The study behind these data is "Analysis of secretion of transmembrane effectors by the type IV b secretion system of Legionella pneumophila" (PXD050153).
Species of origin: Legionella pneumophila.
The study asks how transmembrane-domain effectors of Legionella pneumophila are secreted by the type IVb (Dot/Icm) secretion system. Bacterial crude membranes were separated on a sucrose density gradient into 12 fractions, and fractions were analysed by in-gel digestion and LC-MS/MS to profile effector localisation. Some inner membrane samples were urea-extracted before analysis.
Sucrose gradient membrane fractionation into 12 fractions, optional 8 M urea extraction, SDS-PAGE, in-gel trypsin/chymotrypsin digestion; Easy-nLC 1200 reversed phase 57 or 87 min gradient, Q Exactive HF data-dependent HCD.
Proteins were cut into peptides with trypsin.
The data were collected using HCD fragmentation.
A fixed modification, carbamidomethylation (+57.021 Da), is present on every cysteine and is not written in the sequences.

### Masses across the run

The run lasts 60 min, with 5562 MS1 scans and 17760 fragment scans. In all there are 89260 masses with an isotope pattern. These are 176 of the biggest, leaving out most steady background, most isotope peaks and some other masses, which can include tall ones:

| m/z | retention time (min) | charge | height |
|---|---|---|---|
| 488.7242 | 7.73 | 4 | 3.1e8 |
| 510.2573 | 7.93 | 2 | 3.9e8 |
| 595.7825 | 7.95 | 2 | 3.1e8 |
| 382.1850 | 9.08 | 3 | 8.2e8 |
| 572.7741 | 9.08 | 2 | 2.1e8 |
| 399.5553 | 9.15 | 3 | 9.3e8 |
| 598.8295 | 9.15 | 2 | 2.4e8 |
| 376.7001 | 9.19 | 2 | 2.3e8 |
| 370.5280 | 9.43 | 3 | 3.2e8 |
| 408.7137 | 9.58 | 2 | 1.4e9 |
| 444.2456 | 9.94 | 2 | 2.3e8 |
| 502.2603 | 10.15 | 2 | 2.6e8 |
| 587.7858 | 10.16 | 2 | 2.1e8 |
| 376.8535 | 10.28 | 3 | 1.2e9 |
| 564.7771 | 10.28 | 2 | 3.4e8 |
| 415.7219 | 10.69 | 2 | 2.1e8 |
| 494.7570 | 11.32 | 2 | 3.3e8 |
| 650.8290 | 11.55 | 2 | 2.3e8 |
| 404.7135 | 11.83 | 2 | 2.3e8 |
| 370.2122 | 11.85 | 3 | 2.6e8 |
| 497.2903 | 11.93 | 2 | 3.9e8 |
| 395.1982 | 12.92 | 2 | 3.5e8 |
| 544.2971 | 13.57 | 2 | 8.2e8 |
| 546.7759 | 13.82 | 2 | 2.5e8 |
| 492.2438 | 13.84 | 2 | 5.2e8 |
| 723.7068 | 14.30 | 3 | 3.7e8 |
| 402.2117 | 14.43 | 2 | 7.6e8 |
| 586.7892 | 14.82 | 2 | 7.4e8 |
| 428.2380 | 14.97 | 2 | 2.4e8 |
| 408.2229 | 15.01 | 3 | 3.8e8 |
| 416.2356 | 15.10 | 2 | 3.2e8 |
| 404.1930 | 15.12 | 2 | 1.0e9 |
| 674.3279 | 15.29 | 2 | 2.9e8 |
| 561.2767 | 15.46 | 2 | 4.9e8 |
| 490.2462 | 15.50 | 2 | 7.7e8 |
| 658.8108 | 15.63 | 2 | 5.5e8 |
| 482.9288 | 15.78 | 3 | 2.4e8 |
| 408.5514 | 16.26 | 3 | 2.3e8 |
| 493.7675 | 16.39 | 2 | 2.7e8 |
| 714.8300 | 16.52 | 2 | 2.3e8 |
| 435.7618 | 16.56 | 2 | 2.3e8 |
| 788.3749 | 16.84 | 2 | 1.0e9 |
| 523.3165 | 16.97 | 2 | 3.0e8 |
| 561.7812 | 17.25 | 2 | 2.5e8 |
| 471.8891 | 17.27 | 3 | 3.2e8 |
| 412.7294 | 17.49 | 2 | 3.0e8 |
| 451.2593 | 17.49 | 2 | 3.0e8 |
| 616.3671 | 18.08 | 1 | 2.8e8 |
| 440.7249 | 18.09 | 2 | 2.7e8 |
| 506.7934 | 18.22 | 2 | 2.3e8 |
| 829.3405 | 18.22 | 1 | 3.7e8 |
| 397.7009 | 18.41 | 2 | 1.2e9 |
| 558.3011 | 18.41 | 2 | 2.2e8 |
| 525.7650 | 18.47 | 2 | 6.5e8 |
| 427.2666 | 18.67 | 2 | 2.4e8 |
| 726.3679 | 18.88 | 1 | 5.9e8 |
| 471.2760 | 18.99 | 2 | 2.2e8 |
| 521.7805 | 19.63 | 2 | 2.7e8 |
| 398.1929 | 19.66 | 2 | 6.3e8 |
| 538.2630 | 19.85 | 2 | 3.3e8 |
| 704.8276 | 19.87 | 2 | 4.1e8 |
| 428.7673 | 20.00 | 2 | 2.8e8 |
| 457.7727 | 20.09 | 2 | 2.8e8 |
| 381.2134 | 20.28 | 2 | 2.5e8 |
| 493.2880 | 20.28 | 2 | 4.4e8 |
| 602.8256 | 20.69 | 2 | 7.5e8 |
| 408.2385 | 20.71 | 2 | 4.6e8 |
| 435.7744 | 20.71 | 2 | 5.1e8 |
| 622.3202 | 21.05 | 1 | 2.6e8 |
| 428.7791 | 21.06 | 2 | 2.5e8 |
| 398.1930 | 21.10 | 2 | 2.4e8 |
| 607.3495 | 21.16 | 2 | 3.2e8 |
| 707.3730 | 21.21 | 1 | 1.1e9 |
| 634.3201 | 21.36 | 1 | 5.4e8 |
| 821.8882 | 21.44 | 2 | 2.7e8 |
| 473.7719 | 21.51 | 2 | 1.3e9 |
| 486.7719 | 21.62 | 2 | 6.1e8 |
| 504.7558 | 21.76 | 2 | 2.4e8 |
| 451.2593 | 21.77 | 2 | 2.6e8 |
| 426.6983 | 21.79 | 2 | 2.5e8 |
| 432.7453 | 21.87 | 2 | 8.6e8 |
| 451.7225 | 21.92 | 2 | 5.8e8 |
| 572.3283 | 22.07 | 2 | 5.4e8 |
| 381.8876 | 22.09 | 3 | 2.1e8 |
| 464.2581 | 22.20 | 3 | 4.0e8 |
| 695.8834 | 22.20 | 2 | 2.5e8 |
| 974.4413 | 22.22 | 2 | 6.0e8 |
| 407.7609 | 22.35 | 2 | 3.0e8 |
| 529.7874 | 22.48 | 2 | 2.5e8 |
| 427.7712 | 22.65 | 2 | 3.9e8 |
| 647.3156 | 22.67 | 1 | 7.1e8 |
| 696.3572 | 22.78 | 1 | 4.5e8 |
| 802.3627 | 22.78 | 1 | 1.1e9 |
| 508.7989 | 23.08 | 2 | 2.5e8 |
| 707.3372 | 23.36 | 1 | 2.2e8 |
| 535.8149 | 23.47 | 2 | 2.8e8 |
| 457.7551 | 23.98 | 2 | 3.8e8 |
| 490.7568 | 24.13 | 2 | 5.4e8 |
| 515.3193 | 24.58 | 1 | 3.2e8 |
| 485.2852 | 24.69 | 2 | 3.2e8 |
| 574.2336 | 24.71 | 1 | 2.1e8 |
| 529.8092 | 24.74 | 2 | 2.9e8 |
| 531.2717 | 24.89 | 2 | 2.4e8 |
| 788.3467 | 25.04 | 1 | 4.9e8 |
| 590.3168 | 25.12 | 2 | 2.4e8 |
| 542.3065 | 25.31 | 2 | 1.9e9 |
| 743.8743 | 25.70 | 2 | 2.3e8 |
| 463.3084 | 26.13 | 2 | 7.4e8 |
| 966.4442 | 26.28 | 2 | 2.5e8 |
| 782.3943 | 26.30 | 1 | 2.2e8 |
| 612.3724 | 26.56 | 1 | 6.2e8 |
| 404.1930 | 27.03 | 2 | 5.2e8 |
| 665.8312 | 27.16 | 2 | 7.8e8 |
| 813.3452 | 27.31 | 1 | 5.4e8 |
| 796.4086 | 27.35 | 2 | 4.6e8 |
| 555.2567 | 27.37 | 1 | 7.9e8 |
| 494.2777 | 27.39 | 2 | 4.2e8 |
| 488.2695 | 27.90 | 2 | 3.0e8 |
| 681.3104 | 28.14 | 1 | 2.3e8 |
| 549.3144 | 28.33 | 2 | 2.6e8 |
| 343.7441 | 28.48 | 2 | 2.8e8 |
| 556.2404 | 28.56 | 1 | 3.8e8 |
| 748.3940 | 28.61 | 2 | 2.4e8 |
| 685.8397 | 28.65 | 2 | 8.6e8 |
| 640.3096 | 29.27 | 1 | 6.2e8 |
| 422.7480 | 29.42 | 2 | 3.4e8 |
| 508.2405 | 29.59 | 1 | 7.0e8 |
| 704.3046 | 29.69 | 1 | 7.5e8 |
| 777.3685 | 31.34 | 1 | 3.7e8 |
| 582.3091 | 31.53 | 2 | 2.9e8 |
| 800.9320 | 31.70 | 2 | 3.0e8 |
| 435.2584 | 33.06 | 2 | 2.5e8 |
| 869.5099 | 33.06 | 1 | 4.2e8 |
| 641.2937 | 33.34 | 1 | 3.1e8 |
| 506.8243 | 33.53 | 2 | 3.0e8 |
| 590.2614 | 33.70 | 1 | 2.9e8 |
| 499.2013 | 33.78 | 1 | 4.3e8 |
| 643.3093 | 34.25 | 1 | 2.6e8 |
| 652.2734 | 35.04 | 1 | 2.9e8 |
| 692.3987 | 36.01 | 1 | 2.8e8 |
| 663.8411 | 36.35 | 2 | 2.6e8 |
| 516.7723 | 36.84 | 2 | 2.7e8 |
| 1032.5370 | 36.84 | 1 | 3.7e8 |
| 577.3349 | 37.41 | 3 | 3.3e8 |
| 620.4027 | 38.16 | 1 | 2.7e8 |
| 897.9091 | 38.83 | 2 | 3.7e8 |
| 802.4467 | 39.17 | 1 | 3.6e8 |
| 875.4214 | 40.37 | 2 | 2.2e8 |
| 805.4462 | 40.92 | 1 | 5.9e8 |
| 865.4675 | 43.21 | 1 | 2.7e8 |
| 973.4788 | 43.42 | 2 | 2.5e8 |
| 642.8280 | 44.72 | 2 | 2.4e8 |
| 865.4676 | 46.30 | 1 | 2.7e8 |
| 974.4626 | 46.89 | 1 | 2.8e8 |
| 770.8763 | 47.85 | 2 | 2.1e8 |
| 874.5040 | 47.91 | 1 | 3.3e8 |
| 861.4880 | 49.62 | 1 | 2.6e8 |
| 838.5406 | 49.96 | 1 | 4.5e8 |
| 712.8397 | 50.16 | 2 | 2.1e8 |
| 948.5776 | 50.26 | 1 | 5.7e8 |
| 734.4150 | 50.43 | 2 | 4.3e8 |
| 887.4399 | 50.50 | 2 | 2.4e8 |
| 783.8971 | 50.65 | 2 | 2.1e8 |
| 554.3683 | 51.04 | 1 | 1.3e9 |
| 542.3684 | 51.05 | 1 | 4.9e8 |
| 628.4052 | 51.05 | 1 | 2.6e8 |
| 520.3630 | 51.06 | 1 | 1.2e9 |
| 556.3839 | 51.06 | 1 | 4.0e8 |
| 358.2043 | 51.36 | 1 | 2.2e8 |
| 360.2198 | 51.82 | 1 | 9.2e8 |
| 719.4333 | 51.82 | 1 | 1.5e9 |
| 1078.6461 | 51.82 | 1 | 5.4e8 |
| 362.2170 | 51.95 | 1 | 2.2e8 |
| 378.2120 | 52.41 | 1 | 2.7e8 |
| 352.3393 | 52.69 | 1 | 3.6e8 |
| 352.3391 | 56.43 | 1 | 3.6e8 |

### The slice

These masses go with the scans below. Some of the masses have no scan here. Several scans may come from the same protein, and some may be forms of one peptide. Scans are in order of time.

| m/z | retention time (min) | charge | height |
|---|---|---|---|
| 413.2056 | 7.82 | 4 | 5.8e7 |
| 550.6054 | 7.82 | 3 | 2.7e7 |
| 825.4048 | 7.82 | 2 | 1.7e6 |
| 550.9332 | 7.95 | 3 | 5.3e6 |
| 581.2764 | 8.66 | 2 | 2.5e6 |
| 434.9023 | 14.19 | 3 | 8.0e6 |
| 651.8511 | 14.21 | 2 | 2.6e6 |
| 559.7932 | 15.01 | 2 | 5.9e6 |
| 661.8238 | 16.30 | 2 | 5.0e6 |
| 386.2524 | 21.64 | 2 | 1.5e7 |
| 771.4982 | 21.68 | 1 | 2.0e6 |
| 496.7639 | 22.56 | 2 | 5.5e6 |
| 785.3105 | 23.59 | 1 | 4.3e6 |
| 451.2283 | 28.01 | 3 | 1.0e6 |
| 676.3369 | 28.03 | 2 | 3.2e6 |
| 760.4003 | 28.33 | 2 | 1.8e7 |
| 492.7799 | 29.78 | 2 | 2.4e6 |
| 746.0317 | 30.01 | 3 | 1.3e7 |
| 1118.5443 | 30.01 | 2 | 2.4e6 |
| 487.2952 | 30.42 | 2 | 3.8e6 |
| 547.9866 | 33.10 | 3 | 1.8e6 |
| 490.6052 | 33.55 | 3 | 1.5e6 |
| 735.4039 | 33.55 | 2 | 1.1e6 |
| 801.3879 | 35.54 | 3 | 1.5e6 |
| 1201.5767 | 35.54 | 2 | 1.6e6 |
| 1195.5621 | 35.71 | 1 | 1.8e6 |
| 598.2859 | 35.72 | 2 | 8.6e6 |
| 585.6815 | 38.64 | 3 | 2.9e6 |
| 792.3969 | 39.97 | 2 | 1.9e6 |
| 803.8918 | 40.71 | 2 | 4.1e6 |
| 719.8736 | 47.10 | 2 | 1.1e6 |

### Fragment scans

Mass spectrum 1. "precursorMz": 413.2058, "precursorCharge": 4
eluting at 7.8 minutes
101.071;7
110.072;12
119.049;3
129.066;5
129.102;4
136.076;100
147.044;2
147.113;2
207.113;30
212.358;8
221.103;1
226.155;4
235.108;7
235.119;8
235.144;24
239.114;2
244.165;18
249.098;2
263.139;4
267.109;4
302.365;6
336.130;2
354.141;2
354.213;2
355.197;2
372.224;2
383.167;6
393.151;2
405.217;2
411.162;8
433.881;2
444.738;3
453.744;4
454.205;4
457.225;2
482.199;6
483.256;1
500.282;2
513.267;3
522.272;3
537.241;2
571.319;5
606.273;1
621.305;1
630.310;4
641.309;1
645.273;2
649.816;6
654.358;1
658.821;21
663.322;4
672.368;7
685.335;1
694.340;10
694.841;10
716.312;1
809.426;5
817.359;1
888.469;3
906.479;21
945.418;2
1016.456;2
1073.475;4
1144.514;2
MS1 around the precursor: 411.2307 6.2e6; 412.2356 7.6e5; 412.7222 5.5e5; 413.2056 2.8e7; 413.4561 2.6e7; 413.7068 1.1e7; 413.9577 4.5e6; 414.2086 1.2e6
Ion assignments:
* 136.076 = Imm-Y
* 207.113 = YA-CO internal
* 235.144 = a2
* 906.479 = y8
* 658.821 = y12++
* 244.165 = y2
* 110.072 = Imm-H
* 694.841 = y13++ M+1
* 694.340 = y13++
* 235.119 = HP internal
* 411.162 = GSEH internal
* 235.108 = YA internal
* 672.368 = y6
* 101.071 = Imm-Q
* 649.816 = y12-H2O++
* 129.066 = AG internal
* 571.319 = y5
* 809.426 = y7
* 453.744 = y8++
* 226.155 = y2-H2O
* 663.322 = PHTAQQ internal
* 267.109 = EH internal
* 630.310 = y11++
* 263.139 = b2
* 129.102 = y1-H2O
* 513.267 = y9-H2O++
* 522.272 = y9++
* 888.469 = y8-H2O
* 444.738 = y8-H2O++
* 147.113 = y1
* 500.282 = y4
* 355.197 = y3-NH3
* 354.213 = y3-H2O
* 354.141 = SEH internal
* 249.098 = EH-H2O internal
* 239.114 = HT internal
* 372.224 = y3
* 405.217 = y7++
* 336.130 = SEH-H2O internal
* 685.335 = y13-H2O++
* 483.256 = y4-NH3
* 621.305 = y11-H2O++
* 654.358 = y6-H2O
* 221.103 = HT-H2O internal
Leading candidate: VYAGSEHPHTAQQPK - 0.99
Protein: Large ribosomal subunit protein uL13 (rplM, Q5ZS12)

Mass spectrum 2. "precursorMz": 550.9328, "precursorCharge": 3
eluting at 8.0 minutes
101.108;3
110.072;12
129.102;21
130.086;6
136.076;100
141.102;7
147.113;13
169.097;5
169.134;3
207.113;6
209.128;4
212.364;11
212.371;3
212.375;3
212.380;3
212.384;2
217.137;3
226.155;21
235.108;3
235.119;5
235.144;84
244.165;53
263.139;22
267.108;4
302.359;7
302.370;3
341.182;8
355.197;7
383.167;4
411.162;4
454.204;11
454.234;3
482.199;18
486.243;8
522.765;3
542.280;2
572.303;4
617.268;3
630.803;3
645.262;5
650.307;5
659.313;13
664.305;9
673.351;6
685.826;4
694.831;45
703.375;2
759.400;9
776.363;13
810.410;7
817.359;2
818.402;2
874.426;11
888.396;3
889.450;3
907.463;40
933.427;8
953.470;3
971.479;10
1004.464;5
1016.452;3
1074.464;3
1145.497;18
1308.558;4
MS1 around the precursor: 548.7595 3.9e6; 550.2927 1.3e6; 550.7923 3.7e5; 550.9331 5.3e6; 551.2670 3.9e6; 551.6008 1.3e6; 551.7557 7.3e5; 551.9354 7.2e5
Relative to scan 1, the neutral mass is about 0.98 Da heavier. Shared peaks include that scan's b2, y1 and y2. Shifted by that mass, divided by the ion's charge: scan 1's y5 to 572.303, y6 to 673.351, y7 to 810.410, y8 to 907.463, y8++ to 454.234.
Ion assignments:
* 136.076 = Imm-Y
* 235.144 = a2
* 244.165 = y2
* 694.831 = y13++
* 907.463 = y8
* 263.139 = b2
* 129.102 = y1-H2O
* 226.155 = y2-H2O
* 776.363 = y14++
* 147.113 = y1
* 659.313 = y12++
* 110.072 = Imm-H
* 664.305 = PHTAQQ(deam) internal
* 355.197 = y3-H2O
* 810.410 = y7
* 673.351 = y6
* 207.113 = YA-CO internal
* 130.086 = y1-NH3
* 650.307 = y12-H2O++
* 235.119 = HP internal
* 411.162 = GSEH internal
* 572.303 = y5
* 685.826 = y13-H2O++
* 267.108 = EH internal
* 101.108 = Imm-K
* 630.803 = y11++
* 454.234 = y8++
* 889.450 = y8-H2O
* 522.765 = y9++
* 235.108 = YA internal
Leading candidate: VYAGSEHPHTAQQ(deam)PK - 0.60; else VYAGSEHPHTAQ(deam)QPK - 0.35
Protein: Large ribosomal subunit protein uL13 (rplM, Q5ZS12)

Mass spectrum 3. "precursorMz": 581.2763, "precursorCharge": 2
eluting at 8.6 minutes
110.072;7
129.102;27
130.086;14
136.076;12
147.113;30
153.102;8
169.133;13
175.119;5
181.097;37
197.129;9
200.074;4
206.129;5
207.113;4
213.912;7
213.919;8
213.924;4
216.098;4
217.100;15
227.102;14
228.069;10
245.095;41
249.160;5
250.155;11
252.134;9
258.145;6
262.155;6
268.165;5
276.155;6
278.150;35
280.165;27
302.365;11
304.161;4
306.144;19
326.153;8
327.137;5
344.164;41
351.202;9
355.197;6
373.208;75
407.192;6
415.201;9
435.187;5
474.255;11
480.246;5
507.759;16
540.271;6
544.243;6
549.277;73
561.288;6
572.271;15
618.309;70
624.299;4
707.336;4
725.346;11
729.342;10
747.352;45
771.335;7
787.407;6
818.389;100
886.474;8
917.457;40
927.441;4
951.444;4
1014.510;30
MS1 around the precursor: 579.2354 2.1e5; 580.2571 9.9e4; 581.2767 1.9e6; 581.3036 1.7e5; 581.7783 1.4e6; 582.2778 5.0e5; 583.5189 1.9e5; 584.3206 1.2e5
Ion assignments:
* 818.389 = y8
* 373.208 = y3
* 549.277 = precursor-CH4SO++
* 618.309 = y6
* 747.352 = y7
* 245.095 = b2
* 344.164 = b3
* 917.457 = y9
* 181.097 = b2-CH4SO
* 1014.510 = y10
* 147.113 = y1
* 129.102 = y1-H2O
* 280.165 = b3-CH4SO
* 507.759 = y10++
* 217.100 = a2
* 572.271 = precursor-H2O++
* 227.102 = PE internal
* 130.086 = y1-NH3
* 169.133 = PV-CO internal
* 725.346 = b8-CH4SO
* 474.255 = y4
* 729.342 = y7-H2O
* 351.202 = b4-CH4SO
* 415.201 = b4
* 197.129 = PV internal
* 326.153 = b3-H2O
* 771.335 = b8-H2O
* 561.288 = y5
* 258.145 = y2-H2O
* 355.197 = y3-H2O
* 544.243 = b5
* 276.155 = y2
* 268.165 = PVA internal
* 480.246 = b5-CH4SO
* 624.299 = b7-CH4SO
* 951.444 = b10-CH4SO
Leading candidate: M(ox)PVAEGSTPEK - 0.99
Protein: Cytochrome c4 (JBJ86_11615, A0AAN5T1E8)

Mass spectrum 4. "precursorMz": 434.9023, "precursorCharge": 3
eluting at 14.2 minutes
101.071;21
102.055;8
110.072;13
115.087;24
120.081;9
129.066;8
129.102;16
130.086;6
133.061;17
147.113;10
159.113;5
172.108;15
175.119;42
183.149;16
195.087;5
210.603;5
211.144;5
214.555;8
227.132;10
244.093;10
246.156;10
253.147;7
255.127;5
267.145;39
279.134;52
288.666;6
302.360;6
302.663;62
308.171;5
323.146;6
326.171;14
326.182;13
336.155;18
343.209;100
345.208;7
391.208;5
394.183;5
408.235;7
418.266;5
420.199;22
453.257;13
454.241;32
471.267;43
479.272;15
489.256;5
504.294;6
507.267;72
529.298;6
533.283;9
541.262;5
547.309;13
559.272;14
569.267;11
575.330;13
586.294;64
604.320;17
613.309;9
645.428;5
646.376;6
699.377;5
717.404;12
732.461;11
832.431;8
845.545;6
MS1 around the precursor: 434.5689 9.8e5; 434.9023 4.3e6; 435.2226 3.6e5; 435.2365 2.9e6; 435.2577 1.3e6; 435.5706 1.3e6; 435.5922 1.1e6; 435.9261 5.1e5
Ion assignments:
* 343.209 = y3
* 507.267 = b6
* 586.294 = y5
* 302.663 = b7++
* 471.267 = y4
* 175.119 = y1
* 454.241 = y4-NH3
* 101.071 = a2
* 604.320 = b7
* 183.149 = PI-CO internal
* 172.108 = y3++
* 479.272 = a6
* 326.171 = PID internal
* 110.072 = Imm-H
* 453.257 = y4-H2O
* 326.182 = y3-NH3
* 717.404 = b8
* 569.267 = y5-NH3
* 244.093 = DQ internal
* 246.156 = y2
* 832.431 = b9
* 129.066 = b2
* 323.146 = b4
* 699.377 = y6
* 489.256 = b6-H2O
* 211.144 = PI internal
* 195.087 = GH internal
* 308.171 = GHL internal
Leading candidate: GAGHLAPIDQPAR - 0.99
Protein: S10 family peptidase (JBJ86_03725, A0AAN5PF36)

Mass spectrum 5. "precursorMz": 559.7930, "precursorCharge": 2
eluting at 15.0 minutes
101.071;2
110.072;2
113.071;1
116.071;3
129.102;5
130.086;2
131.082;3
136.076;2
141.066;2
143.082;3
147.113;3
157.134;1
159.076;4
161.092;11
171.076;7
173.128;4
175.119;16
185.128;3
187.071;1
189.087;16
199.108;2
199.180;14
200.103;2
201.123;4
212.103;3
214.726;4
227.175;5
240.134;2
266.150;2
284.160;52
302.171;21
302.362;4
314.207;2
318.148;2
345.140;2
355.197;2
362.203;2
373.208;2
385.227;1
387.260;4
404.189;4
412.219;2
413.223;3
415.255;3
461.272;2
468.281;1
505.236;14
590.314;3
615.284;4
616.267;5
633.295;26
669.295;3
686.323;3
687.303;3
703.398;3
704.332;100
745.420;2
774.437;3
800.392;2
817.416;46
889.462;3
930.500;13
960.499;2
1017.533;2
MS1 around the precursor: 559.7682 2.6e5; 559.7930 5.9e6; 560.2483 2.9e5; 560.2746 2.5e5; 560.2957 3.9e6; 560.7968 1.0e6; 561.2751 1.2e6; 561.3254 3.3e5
Ion assignments:
* 704.332 = y6
* 284.160 = b3-H2O
* 817.416 = y7
* 633.295 = y5
* 302.171 = b3
* 175.119 = y1
* 189.087 = b2
* 505.236 = y4
* 199.180 = LI-CO internal
* 930.500 = y8
* 161.092 = a2
* 171.076 = b2-H2O
* 227.175 = LI internal
* 616.267 = y5-NH3
* 387.260 = a4
* 201.123 = SL internal
* 615.284 = y5-H2O
* 173.128 = SL-CO internal
* 404.189 = y3
* 415.255 = b4
* 185.128 = IA internal
* 686.323 = y6-H2O
* 687.303 = y6-NH3
* 314.207 = SLI internal
* 101.071 = Imm-Q
* 1017.533 = y9
* 800.392 = y7-NH3
* 200.103 = AQ internal
* 157.134 = IA-CO internal
* 468.281 = b5-H2O
Leading candidate: TSLIAQTNDR - 0.99
Protein: Phosphocholine hydrolase Lem3 (lem3, Q5ZXN5)

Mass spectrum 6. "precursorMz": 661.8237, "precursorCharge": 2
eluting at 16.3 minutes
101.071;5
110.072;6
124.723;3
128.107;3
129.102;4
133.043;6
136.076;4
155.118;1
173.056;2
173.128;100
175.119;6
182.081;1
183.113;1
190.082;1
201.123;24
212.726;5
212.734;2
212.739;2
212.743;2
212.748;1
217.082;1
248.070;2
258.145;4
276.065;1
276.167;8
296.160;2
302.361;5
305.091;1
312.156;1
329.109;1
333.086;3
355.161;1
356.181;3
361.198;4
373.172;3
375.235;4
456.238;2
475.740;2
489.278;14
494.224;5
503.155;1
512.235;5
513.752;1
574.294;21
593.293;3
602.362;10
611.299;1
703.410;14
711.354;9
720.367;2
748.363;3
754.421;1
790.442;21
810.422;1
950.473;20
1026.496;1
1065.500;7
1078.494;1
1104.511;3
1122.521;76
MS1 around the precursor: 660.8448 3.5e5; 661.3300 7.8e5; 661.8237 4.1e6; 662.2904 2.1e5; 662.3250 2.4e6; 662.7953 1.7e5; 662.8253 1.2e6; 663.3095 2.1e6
Ion assignments:
* 173.128 = a2
* 1122.521 = y10
* 201.123 = b2
* 790.442 = y7
* 950.473 = y8
* 703.410 = y6
* 489.278 = y4
* 602.362 = y5
* 276.167 = y2
* 1065.500 = y9
* 175.119 = y1
* 133.043 = Imm-C(cam)
* 375.235 = y3
* 258.145 = b3
* 333.086 = GDC internal
* 373.172 = b4
* 1104.511 = y10-H2O
* 248.070 = CS internal
* 173.056 = GD internal
* 475.740 = y8++
* 611.299 = y11++
* 183.113 = b2-H2O
* 276.065 = DC internal
* 355.161 = b4-H2O
Leading candidate: TVGDCSTINVTR - 0.99
Protein: Phosphocholine hydrolase Lem3 (lem3, Q5ZXN5)

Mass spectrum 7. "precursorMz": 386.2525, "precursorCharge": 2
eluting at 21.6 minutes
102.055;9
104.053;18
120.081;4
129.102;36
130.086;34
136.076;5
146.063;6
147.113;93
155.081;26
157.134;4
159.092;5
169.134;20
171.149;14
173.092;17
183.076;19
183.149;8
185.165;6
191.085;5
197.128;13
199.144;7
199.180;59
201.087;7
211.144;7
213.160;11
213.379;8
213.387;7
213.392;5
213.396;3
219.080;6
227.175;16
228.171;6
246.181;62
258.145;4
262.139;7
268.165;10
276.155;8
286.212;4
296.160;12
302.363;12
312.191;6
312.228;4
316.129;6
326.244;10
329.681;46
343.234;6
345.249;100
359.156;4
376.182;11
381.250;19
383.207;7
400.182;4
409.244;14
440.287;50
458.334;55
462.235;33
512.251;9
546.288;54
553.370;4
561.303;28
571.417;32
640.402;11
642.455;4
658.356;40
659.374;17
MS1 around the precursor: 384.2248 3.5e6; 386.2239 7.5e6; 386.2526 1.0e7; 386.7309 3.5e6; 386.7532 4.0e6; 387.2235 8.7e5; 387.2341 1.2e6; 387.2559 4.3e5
Ion assignments:
* 345.249 = y3
* 147.113 = y1
* 246.181 = y2
* 458.334 = y4
* 129.102 = y1-H2O
* 130.086 = y1-NH3
* 571.417 = y5
* 183.076 = b2-H2O
* 173.092 = a2
* 409.244 = b4-H2O
* 296.160 = b3-H2O
* 326.244 = LIV internal
* 102.055 = a1
* 201.087 = b2
* 228.171 = y2-H2O
* 286.212 = y5++
* 642.455 = y6
* 312.228 = IVV internal
Leading candidate: EALIVVK - 0.98
Protein: Acetyl-coenzyme A carboxylase carboxyl transferase subunit beta (accD, A0A129BID4)

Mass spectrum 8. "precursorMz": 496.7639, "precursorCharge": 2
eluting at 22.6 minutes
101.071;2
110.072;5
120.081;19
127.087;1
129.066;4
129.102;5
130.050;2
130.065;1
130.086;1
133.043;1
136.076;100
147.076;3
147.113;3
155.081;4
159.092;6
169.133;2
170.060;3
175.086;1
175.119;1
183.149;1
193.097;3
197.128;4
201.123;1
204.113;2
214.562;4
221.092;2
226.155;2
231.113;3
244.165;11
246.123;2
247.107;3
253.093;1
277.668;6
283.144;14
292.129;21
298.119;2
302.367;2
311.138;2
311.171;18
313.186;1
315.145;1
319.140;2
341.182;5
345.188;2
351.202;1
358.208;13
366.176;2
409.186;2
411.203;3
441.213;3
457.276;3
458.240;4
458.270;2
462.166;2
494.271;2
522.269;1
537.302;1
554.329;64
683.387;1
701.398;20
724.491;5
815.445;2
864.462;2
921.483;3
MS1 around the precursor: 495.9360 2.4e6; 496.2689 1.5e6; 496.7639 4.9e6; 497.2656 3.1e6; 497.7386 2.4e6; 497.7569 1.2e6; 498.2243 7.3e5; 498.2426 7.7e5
Ion assignments:
* 136.076 = Imm-Y
* 554.329 = y5
* 292.129 = b3
* 701.398 = y6
* 120.081 = Imm-F
* 311.171 = PVN internal
* 283.144 = YF-CO internal
* 358.208 = y3
* 244.165 = y2
* 277.668 = y5++
* 129.102 = y1-H2O
* 341.182 = y3-NH3
* 458.240 = FPVN internal
* 197.128 = PV internal
* 129.066 = b2
* 147.113 = y1
* 921.483 = y8
* 457.276 = y4
* 193.097 = GY-CO internal
* 226.155 = y2-H2O
* 101.071 = a2
* 311.138 = YF internal
* 864.462 = y7
* 169.133 = PV-CO internal
* 221.092 = GY internal
* 537.302 = y5-NH3
* 351.202 = y6++
* 130.086 = y1-NH3
Leading candidate: AGYFPVNPK - 0.99
Protein: S10 family peptidase (JBJ86_03725, A0AAN5PF36)

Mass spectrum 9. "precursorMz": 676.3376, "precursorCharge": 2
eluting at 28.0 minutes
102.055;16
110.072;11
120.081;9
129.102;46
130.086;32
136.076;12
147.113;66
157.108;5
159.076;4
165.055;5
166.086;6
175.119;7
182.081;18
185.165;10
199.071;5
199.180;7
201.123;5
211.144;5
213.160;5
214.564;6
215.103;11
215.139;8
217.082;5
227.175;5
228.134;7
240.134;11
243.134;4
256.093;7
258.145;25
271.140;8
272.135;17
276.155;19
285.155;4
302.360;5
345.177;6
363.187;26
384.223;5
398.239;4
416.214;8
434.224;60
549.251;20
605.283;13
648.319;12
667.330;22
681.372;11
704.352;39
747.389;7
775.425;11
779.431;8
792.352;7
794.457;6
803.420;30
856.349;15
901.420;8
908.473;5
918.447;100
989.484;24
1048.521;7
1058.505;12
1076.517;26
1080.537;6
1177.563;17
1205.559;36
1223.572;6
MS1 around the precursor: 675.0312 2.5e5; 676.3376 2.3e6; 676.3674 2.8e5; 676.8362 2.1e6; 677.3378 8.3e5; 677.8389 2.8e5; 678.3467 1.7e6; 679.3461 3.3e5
Ion assignments:
* 918.447 = b7
* 147.113 = y1
* 434.224 = y4
* 129.102 = y1-H2O
* 704.352 = b5
* 1205.559 = b10
* 130.086 = y1-NH3
* 803.420 = b6
* 1076.517 = b9
* 363.187 = y3
* 258.145 = y2-H2O
* 989.484 = b8
* 667.330 = precursor-H2O++
* 549.251 = y5
* 276.155 = y2
* 1177.563 = y10-H2O
* 272.135 = b2
* 102.055 = Imm-E
* 605.283 = b4
* 648.319 = y6
* 1058.505 = b9-H2O
* 215.103 = VD internal
* 775.425 = a6
* 120.081 = Imm-F
* 416.214 = y4-H2O
* 901.420 = b7-NH3
* 1048.521 = a9
* 747.389 = y7
* 345.177 = y3-H2O
* 1080.537 = y9
* 199.071 = SE-H2O internal
* 217.082 = SE internal
* 159.076 = AS internal
Leading candidate: RDWFVVDASEK - 0.99
Protein: Large ribosomal subunit protein uL13 (rplM, Q5ZS12)

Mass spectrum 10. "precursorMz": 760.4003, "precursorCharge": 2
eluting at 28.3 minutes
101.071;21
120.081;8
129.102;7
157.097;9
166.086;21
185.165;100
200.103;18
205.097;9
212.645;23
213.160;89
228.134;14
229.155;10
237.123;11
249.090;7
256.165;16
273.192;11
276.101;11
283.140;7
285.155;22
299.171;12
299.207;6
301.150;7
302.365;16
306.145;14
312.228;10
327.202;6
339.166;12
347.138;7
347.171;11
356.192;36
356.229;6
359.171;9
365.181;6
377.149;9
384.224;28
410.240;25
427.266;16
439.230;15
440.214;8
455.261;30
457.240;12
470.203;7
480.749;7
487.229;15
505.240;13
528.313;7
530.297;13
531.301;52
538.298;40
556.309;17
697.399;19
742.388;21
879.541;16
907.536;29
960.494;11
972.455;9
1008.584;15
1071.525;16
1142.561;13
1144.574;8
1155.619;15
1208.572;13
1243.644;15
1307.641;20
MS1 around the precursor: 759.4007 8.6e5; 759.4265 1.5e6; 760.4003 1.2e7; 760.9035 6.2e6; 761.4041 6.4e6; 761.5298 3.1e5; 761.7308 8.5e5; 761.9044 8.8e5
Ion assignments: none made
Leading candidate: not identified

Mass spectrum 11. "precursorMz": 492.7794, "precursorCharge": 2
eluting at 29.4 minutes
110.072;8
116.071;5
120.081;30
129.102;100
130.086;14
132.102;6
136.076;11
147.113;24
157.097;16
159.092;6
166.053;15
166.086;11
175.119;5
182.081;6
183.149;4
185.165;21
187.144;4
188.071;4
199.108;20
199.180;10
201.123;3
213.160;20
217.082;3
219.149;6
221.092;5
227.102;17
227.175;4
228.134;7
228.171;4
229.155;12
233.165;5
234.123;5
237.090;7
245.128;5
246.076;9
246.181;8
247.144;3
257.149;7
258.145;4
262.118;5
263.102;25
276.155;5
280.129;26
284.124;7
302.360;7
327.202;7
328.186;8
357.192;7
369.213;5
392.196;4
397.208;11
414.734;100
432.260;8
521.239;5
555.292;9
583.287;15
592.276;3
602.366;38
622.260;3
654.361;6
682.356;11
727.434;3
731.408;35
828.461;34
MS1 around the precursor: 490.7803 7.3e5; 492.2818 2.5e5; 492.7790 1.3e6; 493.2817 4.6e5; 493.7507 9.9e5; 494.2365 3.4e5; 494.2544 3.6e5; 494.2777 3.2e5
Ion assignments:
* 129.102 = a2
* 414.734 = y7++
* 602.366 = y5
* 731.408 = y6
* 828.461 = y7
* 147.113 = y1
* 199.108 = PE-CO internal
* 227.102 = PE internal
* 157.097 = b2
* 583.287 = PEGLW internal
* 130.086 = y1-NH3
* 229.155 = y2-NH3
* 397.208 = PEGL internal
* 682.356 = PEGLWV internal
* 246.181 = y2
* 432.260 = y3
* 357.192 = GLW internal
* 284.124 = PEG internal
* 159.092 = Imm-W
* 228.171 = y2-H2O
Leading candidate: GVPEGLWVK - 0.95
Protein: Acetyl-coenzyme A carboxylase carboxyl transferase subunit beta (accD, A0A129BID4)

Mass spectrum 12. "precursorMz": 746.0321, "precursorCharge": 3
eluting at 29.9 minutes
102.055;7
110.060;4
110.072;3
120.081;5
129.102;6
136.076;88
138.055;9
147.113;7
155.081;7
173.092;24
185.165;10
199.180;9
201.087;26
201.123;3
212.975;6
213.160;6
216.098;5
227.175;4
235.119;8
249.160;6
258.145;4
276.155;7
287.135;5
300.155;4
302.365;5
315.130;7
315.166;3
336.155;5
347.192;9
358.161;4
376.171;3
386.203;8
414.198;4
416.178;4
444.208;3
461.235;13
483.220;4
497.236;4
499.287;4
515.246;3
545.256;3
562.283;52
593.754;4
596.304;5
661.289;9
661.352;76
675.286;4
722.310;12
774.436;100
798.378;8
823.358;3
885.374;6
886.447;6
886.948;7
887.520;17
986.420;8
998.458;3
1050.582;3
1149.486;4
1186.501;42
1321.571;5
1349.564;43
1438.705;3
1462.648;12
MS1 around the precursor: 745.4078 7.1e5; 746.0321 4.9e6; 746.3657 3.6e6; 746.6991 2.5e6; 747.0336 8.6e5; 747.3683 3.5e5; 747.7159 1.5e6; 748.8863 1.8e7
Ion assignments:
* 774.436 = y7
* 136.076 = Imm-Y
* 661.352 = y6
* 562.283 = y5
* 1349.564 = b12
* 1186.501 = b11
* 201.087 = b2
* 173.092 = a2
* 887.520 = y8
* 461.235 = y4
* 1462.648 = b13
* 185.165 = IV-CO internal
* 347.192 = y3
* 199.180 = II-CO internal
* 235.119 = PH internal
* 386.203 = VTNA internal
* 798.378 = b7
* 315.130 = NAE internal
* 102.055 = Imm-E
* 276.155 = y2
* 886.948 = y16++ M+1
* 147.113 = y1
* 213.160 = IV internal
* 129.102 = y1-H2O
* 886.447 = y16++
* 216.098 = TN internal
* 336.155 = a3
* 1321.571 = a12
* 287.135 = TNA internal
* 258.145 = y2-H2O
* 675.286 = b12++
* 416.178 = TNAE internal
* 227.175 = II internal
* 593.754 = b11++
* 110.072 = Imm-H
* 201.123 = VT internal
* 444.208 = y4-NH3
* 545.256 = y5-NH3
* 1438.705 = y13
* 1050.582 = y9
* 315.166 = VTN internal
Leading candidate: AEYTPHVDTGDYIIVTNAEK - 0.99
Protein: Large ribosomal subunit protein uL13 (rplM, Q5ZS12)

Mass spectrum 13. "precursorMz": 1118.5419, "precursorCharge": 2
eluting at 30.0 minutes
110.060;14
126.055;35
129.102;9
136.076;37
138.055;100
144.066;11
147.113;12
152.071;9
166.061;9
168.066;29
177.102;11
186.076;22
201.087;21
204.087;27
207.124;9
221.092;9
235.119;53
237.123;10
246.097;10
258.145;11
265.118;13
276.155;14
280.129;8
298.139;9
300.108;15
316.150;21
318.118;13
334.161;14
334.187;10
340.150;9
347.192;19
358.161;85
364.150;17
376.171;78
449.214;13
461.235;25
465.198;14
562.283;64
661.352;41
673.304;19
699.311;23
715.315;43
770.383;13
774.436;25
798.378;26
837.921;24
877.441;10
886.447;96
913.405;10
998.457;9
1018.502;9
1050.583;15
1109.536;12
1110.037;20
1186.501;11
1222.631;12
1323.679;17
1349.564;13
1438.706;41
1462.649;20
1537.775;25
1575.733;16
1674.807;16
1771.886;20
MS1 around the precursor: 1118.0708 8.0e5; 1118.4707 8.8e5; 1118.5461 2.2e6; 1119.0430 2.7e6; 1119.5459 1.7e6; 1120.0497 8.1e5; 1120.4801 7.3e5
Same neutral mass as scan 12, in a different charge state and at about the same time. Shared peaks include that scan's y3, y4, y5, y6, y7, y9, y13 and y16++.
Ion assignments:
* 886.447 = y16++
* 562.283 = y5
* 235.119 = PH internal
* 661.352 = y6
* 1438.706 = y13
* 136.076 = Imm-Y
* 798.378 = b7
* 1537.775 = y14
* 774.436 = y7
* 461.235 = y4
* 699.311 = b6
* 316.150 = VDT internal
* 201.087 = b2
* 1462.649 = b13
* 1110.037 = precursor-NH3++
* 1771.886 = y16
* 347.192 = y3
* 364.150 = b3
* 1323.679 = y12
* 1575.733 = b14
* 1674.807 = b15
* 1050.583 = y9
* 276.155 = y2
* 465.198 = b4
* 449.214 = PHVD internal
* 1349.564 = b12
* 770.383 = a7
* 265.118 = YT internal
* 1109.536 = precursor-H2O++
* 147.113 = y1
* 1222.631 = y11
* 1186.501 = b11
* 258.145 = y2-H2O
* 334.187 = PHV internal
* 877.441 = y16-H2O++
* 237.123 = YT-CO internal
* 913.405 = b8
* 207.124 = PH-CO internal
* 129.102 = y1-H2O
* 1018.502 = y18++
* 298.139 = VDT-H2O internal
Leading candidate: AEYTPHVDTGDYIIVTNAEK - 0.99
Protein: Large ribosomal subunit protein uL13 (rplM, Q5ZS12)

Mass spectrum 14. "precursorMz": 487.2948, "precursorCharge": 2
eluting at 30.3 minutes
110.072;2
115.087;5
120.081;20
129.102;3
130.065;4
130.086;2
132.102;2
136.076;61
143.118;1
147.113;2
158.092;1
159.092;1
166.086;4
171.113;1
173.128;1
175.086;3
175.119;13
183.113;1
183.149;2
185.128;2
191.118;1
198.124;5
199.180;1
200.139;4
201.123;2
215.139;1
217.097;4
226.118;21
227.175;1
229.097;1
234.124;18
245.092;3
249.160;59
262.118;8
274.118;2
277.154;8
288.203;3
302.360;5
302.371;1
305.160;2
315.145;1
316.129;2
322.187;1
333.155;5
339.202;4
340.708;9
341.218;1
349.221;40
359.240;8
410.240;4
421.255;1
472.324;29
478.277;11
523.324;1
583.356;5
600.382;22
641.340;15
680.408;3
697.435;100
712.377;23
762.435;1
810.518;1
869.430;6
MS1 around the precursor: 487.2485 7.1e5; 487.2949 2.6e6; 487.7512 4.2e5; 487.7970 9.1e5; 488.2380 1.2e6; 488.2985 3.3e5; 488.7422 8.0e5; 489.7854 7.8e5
Ion assignments:
* 697.435 = y6
* 136.076 = Imm-Y
* 249.160 = a2
* 349.221 = y6++
* 472.324 = y4
* 600.382 = y5
* 226.118 = PQ internal
* 175.119 = y1
* 340.708 = y6-NH3++
* 359.240 = y3
* 277.154 = b2
* 198.124 = PQ-CO internal
* 583.356 = y5-NH3
* 339.202 = LPQ internal
* 410.240 = PQLA internal
* 288.203 = y2
* 680.408 = y6-NH3
* 185.128 = LA internal
* 158.092 = y1-NH3
* 810.518 = y7
* 523.324 = PQLAI internal
Leading candidate: YLPQLAIR - 0.99
Protein: S10 family peptidase (JBJ86_03725, A0AAN5PF36)

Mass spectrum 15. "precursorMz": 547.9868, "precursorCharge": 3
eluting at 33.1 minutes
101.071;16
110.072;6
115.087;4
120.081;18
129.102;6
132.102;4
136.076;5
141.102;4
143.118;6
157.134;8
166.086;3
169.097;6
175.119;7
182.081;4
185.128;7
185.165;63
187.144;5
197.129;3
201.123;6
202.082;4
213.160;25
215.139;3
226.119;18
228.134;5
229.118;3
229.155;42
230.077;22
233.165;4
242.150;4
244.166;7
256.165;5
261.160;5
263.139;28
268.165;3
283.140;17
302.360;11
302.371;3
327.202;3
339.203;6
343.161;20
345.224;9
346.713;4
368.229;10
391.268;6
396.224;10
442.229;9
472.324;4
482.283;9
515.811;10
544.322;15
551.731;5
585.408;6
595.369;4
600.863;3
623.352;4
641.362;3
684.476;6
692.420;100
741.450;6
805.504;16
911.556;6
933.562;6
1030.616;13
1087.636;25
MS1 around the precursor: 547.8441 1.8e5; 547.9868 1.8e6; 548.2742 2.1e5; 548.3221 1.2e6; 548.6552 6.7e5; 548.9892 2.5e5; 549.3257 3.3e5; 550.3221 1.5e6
Ion assignments:
* 692.420 = y6
* 185.165 = a2
* 213.160 = b2
* 1087.636 = y10
* 230.077 = ND internal
* 343.161 = LND internal
* 226.119 = PQ internal
* 283.140 = GPQ internal
* 805.504 = y7
* 101.071 = Imm-Q
* 544.322 = y10++
* 1030.616 = y9
* 515.811 = y9++
* 396.224 = IGPQ internal
* 482.283 = y4
* 442.229 = b4
* 345.224 = y3
* 175.119 = y1
* 201.123 = DI-CO internal
* 110.072 = Imm-H
* 339.203 = PQI internal
* 933.562 = y8
* 228.134 = LN internal
* 346.713 = y6++
* 242.150 = QI internal
* 595.369 = y5
* 202.082 = ND-CO internal
* 229.118 = DI internal
* 327.202 = b3
* 268.165 = IGP internal
* 600.863 = y11++
Leading candidate: VLNDIGPQIPIHGLR - 0.99
Protein: Alpha/beta hydrolase (O6C86_08935, A0AAP3HDY6)

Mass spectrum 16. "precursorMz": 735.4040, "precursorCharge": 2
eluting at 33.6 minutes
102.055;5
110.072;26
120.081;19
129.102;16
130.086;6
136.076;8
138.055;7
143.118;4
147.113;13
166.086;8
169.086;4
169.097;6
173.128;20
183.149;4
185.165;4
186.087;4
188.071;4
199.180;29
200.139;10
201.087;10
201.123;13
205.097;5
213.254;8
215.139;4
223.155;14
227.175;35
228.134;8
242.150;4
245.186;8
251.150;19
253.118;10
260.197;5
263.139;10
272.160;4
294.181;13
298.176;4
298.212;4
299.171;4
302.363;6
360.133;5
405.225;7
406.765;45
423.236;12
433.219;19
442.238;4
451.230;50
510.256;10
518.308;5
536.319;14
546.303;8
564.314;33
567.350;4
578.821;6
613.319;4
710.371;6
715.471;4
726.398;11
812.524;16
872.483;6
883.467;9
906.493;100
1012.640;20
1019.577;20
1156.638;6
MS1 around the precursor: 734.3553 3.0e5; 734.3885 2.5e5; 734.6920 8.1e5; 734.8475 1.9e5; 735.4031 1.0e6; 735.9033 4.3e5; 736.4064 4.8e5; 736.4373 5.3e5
Ion assignments:
* 906.493 = y8
* 451.230 = b4
* 564.314 = b5
* 110.072 = Imm-H
* 1019.577 = y9
* 173.128 = VT-CO internal
* 120.081 = Imm-F
* 251.150 = LH internal
* 433.219 = b4-H2O
* 129.102 = y1-H2O
* 223.155 = LH-CO internal
* 536.319 = a5
* 294.181 = y2
* 201.123 = VT internal
* 147.113 = y1
* 423.236 = a4
* 726.398 = precursor-H2O++
* 510.256 = y4
* 201.087 = b2
* 546.303 = b5-H2O
* 405.225 = y7++
* 130.086 = y1-NH3
* 710.371 = y6
* 1156.638 = y10
* 578.821 = y10++
* 102.055 = a1
* 613.319 = PVTVSE internal
* 298.176 = PVT internal
Leading candidate: EALHIPVTVSEFK - 0.99
Protein: S10 family peptidase (JBJ86_03725, A0AAN5PF36)

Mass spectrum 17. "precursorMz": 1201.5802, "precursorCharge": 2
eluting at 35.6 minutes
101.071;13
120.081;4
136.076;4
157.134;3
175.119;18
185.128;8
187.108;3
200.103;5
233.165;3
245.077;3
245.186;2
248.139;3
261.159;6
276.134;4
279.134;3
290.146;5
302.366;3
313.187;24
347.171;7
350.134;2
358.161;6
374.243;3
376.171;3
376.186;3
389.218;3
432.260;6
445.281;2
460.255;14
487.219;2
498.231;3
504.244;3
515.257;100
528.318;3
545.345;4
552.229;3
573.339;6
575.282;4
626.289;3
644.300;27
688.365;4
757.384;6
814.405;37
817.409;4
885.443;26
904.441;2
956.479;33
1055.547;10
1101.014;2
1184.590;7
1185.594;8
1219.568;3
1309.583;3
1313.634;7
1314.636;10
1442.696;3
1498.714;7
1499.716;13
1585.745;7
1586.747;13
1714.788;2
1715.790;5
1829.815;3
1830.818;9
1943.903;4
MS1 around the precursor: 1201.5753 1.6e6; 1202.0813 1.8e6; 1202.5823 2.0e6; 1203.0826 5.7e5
Ion assignments:
* 515.257 = y4
* 814.405 = y7
* 956.479 = y9
* 644.300 = y5
* 885.443 = y8
* 313.187 = b3
* 175.119 = y1
* 460.255 = b4
* 101.071 = Imm-Q
* 1586.747 = y15 M+1
* 1499.716 = y14 M+1
* 1055.547 = y10
* 1314.636 = y12 M+1
* 185.128 = b2
* 1185.594 = y11 M+1
* 1498.714 = y14
* 1313.634 = y12
* 1184.590 = y11
* 1585.745 = y15
* 347.171 = AQF internal
* 432.260 = a4
* 757.384 = y6
* 261.159 = FL internal
* 573.339 = b5
* 358.161 = LDE internal
* 200.103 = AQ internal
* 290.146 = y2
* 120.081 = Imm-F
* 817.409 = b7
* 276.134 = QF internal
* 545.345 = a5
* 688.365 = b6
* 1829.815 = y17
* 389.218 = QFL internal
* 245.077 = DE internal
* 376.186 = FLD internal
* 504.244 = QFLD internal
* 498.231 = y4-NH3
* 157.134 = a2
* 626.289 = y5-H2O
* 233.165 = FL-CO internal
* 248.139 = QF-CO internal
* 904.441 = b8
* 1714.788 = y16
Leading candidate: IAQFLDESGQEEVAAGLEPQDR - 0.99
Protein: Acetyl-coenzyme A carboxylase carboxyl transferase subunit beta (accD, A0A129BID4)

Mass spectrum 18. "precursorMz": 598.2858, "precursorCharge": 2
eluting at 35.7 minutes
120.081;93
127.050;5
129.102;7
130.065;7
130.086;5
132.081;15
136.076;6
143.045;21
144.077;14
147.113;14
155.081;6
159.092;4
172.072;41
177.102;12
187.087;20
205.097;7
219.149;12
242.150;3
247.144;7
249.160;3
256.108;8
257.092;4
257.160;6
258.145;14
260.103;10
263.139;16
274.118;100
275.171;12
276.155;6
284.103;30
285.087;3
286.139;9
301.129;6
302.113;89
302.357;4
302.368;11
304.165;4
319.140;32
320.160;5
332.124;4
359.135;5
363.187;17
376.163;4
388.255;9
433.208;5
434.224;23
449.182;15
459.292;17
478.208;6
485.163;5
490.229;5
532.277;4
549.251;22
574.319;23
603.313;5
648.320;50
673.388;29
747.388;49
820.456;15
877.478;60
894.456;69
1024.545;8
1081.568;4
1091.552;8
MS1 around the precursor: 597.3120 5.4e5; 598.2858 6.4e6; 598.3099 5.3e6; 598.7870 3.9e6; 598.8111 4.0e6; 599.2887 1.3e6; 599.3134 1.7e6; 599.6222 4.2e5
Relative to scan 9, the neutral mass is about 156.10 Da lighter. Recurring here: that scan's y1, y2, y3, y4, y5, y6 and y7. Moved by the same mass: that scan's b4 to 449.182 (b3 here).
Ion assignments:
* 274.118 = a2
* 120.081 = Imm-F
* 302.113 = b2
* 894.456 = y8
* 648.320 = y6
* 747.388 = y7
* 284.103 = b2-H2O
* 434.224 = y4
* 549.251 = y5
* 363.187 = y3
* 449.182 = b3
* 147.113 = y1
* 258.145 = y2-H2O
* 219.149 = FV-CO internal
* 286.139 = VDA internal
* 129.102 = y1-H2O
* 247.144 = FV internal
* 276.155 = y2
* 130.086 = y1-NH3
* 159.092 = Imm-W
Leading candidate: DWFVVDASEK - 0.99
Protein: Large ribosomal subunit protein uL13 (rplM, Q5ZS12)

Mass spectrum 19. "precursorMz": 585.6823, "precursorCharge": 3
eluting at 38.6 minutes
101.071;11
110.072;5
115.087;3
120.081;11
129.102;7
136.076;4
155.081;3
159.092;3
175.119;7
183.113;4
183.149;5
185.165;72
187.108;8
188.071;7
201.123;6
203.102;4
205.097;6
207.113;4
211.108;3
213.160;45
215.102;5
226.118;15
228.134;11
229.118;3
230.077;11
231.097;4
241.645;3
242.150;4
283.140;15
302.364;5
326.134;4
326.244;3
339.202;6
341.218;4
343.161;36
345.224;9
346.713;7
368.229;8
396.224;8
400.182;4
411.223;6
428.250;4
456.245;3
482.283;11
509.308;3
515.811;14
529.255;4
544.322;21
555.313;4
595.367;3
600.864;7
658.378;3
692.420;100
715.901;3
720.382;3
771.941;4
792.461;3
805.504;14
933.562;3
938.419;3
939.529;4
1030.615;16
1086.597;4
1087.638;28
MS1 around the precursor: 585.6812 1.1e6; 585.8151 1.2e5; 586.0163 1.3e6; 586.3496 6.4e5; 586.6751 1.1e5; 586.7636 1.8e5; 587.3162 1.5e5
Compared with scan 15, this peptide measures about 113.09 Da heavier. Recurring here: that scan's y6++, y7, y8, y9, y9++, y10, y10++ and y11++. Shifted by that mass: that scan's b2 to 326.244 (b3 here), b4 to 555.313 (b5 here).
Ion assignments:
* 692.420 = y6
* 185.165 = a2
* 213.160 = b2
* 343.161 = LND internal
* 1087.638 = y10
* 544.322 = y10++
* 1030.615 = y9
* 226.118 = PQ internal
* 283.140 = GPQ internal
* 515.811 = y9++
* 805.504 = y7
* 228.134 = LN internal
* 482.283 = y4
* 101.071 = Imm-Q
* 230.077 = ND internal
* 345.224 = y3
* 396.224 = IGPQ internal
* 600.864 = y11++
* 346.713 = y6++
* 175.119 = y1
* 201.123 = DI-CO internal
* 339.202 = PQI internal
* 110.072 = Imm-H
* 771.941 = y14++
* 242.150 = QI internal
* 400.182 = NDIG internal
* 555.313 = b5
* 933.562 = y8
* 326.244 = b3
* 595.367 = y5
* 155.081 = GP internal
* 658.378 = y12++
* 456.245 = LNDI internal
* 229.118 = DI internal
* 241.645 = y4++
Leading candidate: LVLNDIGPQIPIHGLR - 0.99
Protein: Alpha/beta hydrolase (O6C86_08935, A0AAP3HDY6)

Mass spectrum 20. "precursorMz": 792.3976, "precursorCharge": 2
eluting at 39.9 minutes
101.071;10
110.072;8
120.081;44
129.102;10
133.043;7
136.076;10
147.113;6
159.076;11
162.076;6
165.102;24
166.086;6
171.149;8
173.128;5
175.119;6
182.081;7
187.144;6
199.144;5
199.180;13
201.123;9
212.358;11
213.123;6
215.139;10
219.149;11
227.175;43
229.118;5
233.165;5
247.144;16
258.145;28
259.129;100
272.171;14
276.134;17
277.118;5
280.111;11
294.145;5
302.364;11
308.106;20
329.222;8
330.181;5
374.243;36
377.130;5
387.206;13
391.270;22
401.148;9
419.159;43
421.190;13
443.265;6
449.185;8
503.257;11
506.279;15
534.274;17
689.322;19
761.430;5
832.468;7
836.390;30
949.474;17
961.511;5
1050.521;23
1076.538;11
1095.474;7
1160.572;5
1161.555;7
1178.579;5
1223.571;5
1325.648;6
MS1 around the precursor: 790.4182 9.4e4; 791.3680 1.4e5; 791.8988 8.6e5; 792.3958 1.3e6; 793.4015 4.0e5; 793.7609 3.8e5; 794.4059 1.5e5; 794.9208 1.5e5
Ion assignments:
* 120.081 = Imm-F
* 836.390 = y7
* 258.145 = b3
* 1050.521 = y9
* 689.322 = y6
* 949.474 = y8
* 387.206 = b4-H2O
* 503.257 = y4
* 159.076 = b2
* 101.071 = Imm-Q
* 129.102 = y1-H2O
* 1161.555 = y10-NH3
* 147.113 = y1
* 1325.648 = y11
* 1178.579 = y10
* 1160.572 = y10-H2O
Leading candidate: TGVFQTLFGENQNK at M+1 - 0.99
Protein: Phosphocholine hydrolase Lem3 (lem3, Q5ZXN5)

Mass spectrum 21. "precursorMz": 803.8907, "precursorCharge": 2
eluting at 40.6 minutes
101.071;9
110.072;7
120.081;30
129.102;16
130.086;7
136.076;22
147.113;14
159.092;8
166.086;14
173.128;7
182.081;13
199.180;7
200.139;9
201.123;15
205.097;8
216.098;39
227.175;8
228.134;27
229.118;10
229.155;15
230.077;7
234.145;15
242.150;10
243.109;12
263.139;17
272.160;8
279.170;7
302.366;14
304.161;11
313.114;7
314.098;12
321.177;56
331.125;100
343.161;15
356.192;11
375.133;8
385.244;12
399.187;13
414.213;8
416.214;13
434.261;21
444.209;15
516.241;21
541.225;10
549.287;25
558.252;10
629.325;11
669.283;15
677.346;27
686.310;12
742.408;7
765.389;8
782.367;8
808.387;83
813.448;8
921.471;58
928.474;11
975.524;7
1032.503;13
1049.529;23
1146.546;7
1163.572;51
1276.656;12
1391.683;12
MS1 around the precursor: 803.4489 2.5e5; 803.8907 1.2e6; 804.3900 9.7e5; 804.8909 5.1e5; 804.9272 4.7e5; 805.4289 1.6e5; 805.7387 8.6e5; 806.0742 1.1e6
Ion assignments:
* 331.125 = b3
* 808.387 = y7
* 921.471 = y8
* 321.177 = y3
* 1163.572 = y10
* 216.098 = b2
* 228.134 = LN internal
* 677.346 = y6
* 549.287 = y5
* 1049.529 = y9
* 434.261 = y4
* 129.102 = y1-H2O
* 343.161 = NDL internal
* 201.123 = IS internal
* 444.209 = b4
* 669.283 = b6-NH3
* 234.145 = y2
* 147.113 = y1
* 1032.503 = y9-NH3
* 416.214 = a4
* 686.310 = b6
* 1391.683 = y12
* 243.109 = NQ internal
* 314.098 = b3-NH3
* 1276.656 = y11
* 356.192 = LNQ internal
* 541.225 = b5-NH3
* 229.118 = DL internal
* 242.150 = QI internal
* 558.252 = b5
* 101.071 = Imm-Q
* 200.139 = LN-CO internal
* 375.133 = MQD internal
* 782.367 = b7-NH3
* 173.128 = IS-CO internal
* 230.077 = ND internal
* 1146.546 = y10-NH3
* 313.114 = b3-H2O
* 130.086 = y1-NH3
Leading candidate: TNDLNQIMQDISSK - 0.99
Protein: Cytochrome c4 (JBJ86_11615, A0AAN5T1E8)

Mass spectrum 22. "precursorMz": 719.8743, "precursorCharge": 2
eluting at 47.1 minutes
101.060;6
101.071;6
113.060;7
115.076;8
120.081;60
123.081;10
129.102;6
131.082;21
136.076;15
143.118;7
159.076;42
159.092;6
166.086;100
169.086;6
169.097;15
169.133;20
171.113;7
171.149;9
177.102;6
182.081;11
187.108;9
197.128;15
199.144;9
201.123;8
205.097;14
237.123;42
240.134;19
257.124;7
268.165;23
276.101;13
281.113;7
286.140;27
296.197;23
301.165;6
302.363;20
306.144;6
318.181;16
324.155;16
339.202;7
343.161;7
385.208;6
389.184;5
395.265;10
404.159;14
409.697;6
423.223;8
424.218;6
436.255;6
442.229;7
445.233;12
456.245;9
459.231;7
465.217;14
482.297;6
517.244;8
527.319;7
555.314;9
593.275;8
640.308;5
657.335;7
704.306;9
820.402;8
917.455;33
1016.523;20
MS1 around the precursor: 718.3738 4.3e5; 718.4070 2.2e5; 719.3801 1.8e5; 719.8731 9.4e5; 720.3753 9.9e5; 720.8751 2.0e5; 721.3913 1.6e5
Ion assignments:
* 166.086 = y1
* 120.081 = Imm-F
* 237.123 = y2
* 917.455 = b8
* 296.197 = PVV internal
* 1016.523 = b9
* 324.155 = y3
* 318.181 = b3
* 205.097 = b2
* 465.217 = b4
* 404.159 = M(ox)QQ internal
* 395.265 = PVVV internal
* 704.306 = b6-NH3
* 517.244 = LM(ox)QQ internal
* 593.275 = b5
* 423.223 = y4
* 657.335 = b6-CH4SO
* 177.102 = a2
* 306.144 = y3-H2O
* 101.071 = Imm-Q
* 482.297 = PVVVS internal
* 389.184 = LM(ox)Q internal
Leading candidate: GFLM(ox)QQPVVVSAF - 0.99
Protein: Acetyl-coenzyme A carboxylase carboxyl transferase subunit beta (accD, A0A129BID4)

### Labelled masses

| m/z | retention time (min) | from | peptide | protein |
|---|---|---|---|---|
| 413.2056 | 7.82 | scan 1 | VYAGSEHPHTAQQPK | rplM |
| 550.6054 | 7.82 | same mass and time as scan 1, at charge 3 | VYAGSEHPHTAQQPK | rplM |
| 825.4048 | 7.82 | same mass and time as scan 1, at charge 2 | VYAGSEHPHTAQQPK | rplM |
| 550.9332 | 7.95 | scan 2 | VYAGSEHPHTAQQ(deam)PK (site uncertain) | rplM |
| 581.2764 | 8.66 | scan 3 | M(ox)PVAEGSTPEK | Cytochrome c4 (A0AAN5T1E8) |
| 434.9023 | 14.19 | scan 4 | GAGHLAPIDQPAR | S10 family peptidase (A0AAN5PF36) |
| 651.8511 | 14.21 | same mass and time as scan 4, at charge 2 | GAGHLAPIDQPAR | S10 family peptidase (A0AAN5PF36) |
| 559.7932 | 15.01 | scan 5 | TSLIAQTNDR | lem3 |
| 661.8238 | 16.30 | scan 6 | TVGDCSTINVTR | lem3 |
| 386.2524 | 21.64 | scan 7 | EALIVVK | accD |
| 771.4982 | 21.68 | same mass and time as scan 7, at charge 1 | EALIVVK | accD |
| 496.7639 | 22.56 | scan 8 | AGYFPVNPK | S10 family peptidase (A0AAN5PF36) |
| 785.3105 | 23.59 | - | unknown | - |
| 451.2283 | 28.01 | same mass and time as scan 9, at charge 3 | RDWFVVDASEK | rplM |
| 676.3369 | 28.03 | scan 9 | RDWFVVDASEK | rplM |
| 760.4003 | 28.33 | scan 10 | unknown | - |
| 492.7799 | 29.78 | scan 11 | GVPEGLWVK | accD |
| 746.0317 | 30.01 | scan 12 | AEYTPHVDTGDYIIVTNAEK | rplM |
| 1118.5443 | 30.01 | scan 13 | AEYTPHVDTGDYIIVTNAEK | rplM |
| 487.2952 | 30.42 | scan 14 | YLPQLAIR | S10 family peptidase (A0AAN5PF36) |
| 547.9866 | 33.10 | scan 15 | VLNDIGPQIPIHGLR | Alpha/beta hydrolase (A0AAP3HDY6) |
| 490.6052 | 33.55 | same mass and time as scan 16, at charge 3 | EALHIPVTVSEFK | S10 family peptidase (A0AAN5PF36) |
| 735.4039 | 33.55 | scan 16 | EALHIPVTVSEFK | S10 family peptidase (A0AAN5PF36) |
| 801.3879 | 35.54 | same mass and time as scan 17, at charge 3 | IAQFLDESGQEEVAAGLEPQDR | accD |
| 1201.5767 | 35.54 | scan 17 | IAQFLDESGQEEVAAGLEPQDR | accD |
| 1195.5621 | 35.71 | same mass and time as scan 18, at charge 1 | DWFVVDASEK | rplM |
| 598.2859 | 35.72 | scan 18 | DWFVVDASEK | rplM |
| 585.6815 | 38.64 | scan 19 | LVLNDIGPQIPIHGLR | Alpha/beta hydrolase (A0AAP3HDY6) |
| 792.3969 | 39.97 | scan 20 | TGVFQTLFGENQNK at M+1 | lem3 |
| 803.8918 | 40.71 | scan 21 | TNDLNQIMQDISSK | Cytochrome c4 (A0AAN5T1E8) |
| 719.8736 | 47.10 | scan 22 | GFLM(ox)QQPVVVSAF | accD |

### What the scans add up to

- Scans 1, 2, 9, 12, 13 and 18: 4 peptides of Large ribosomal subunit protein uL13 (rplM, Q5ZS12). These scans cover residues 13-23, 42-61 and 124-138 of its 144 residues.
- Scans 3 and 21: 2 peptides of Cytochrome c4 (JBJ86_11615, A0AAN5T1E8). These scans cover residues 99-109 and 170-183 of its 200 residues.
- Scans 4, 8, 14 and 16: 4 peptides of S10 family peptidase (JBJ86_03725, A0AAN5PF36). These scans cover residues 40-48, 170-177, 289-301 and 396-408 of its 423 residues.
- Scans 5, 6 and 20: 3 peptides of Phosphocholine hydrolase Lem3 (lem3, Q5ZXN5). These scans cover residues 262-271, 391-402 and 532-545 of its 570 residues.
- Scans 7, 11, 17 and 22: 4 peptides of Acetyl-coenzyme A carboxylase carboxyl transferase subunit beta (accD, A0A129BID4). These scans cover residues 21-29, 64-85 and 109-128 of its 294 residues.
- Scans 15 and 19: 2 peptides of Alpha/beta hydrolase (O6C86_08935, A0AAP3HDY6). These scans cover residues 126-141 of its 300 residues.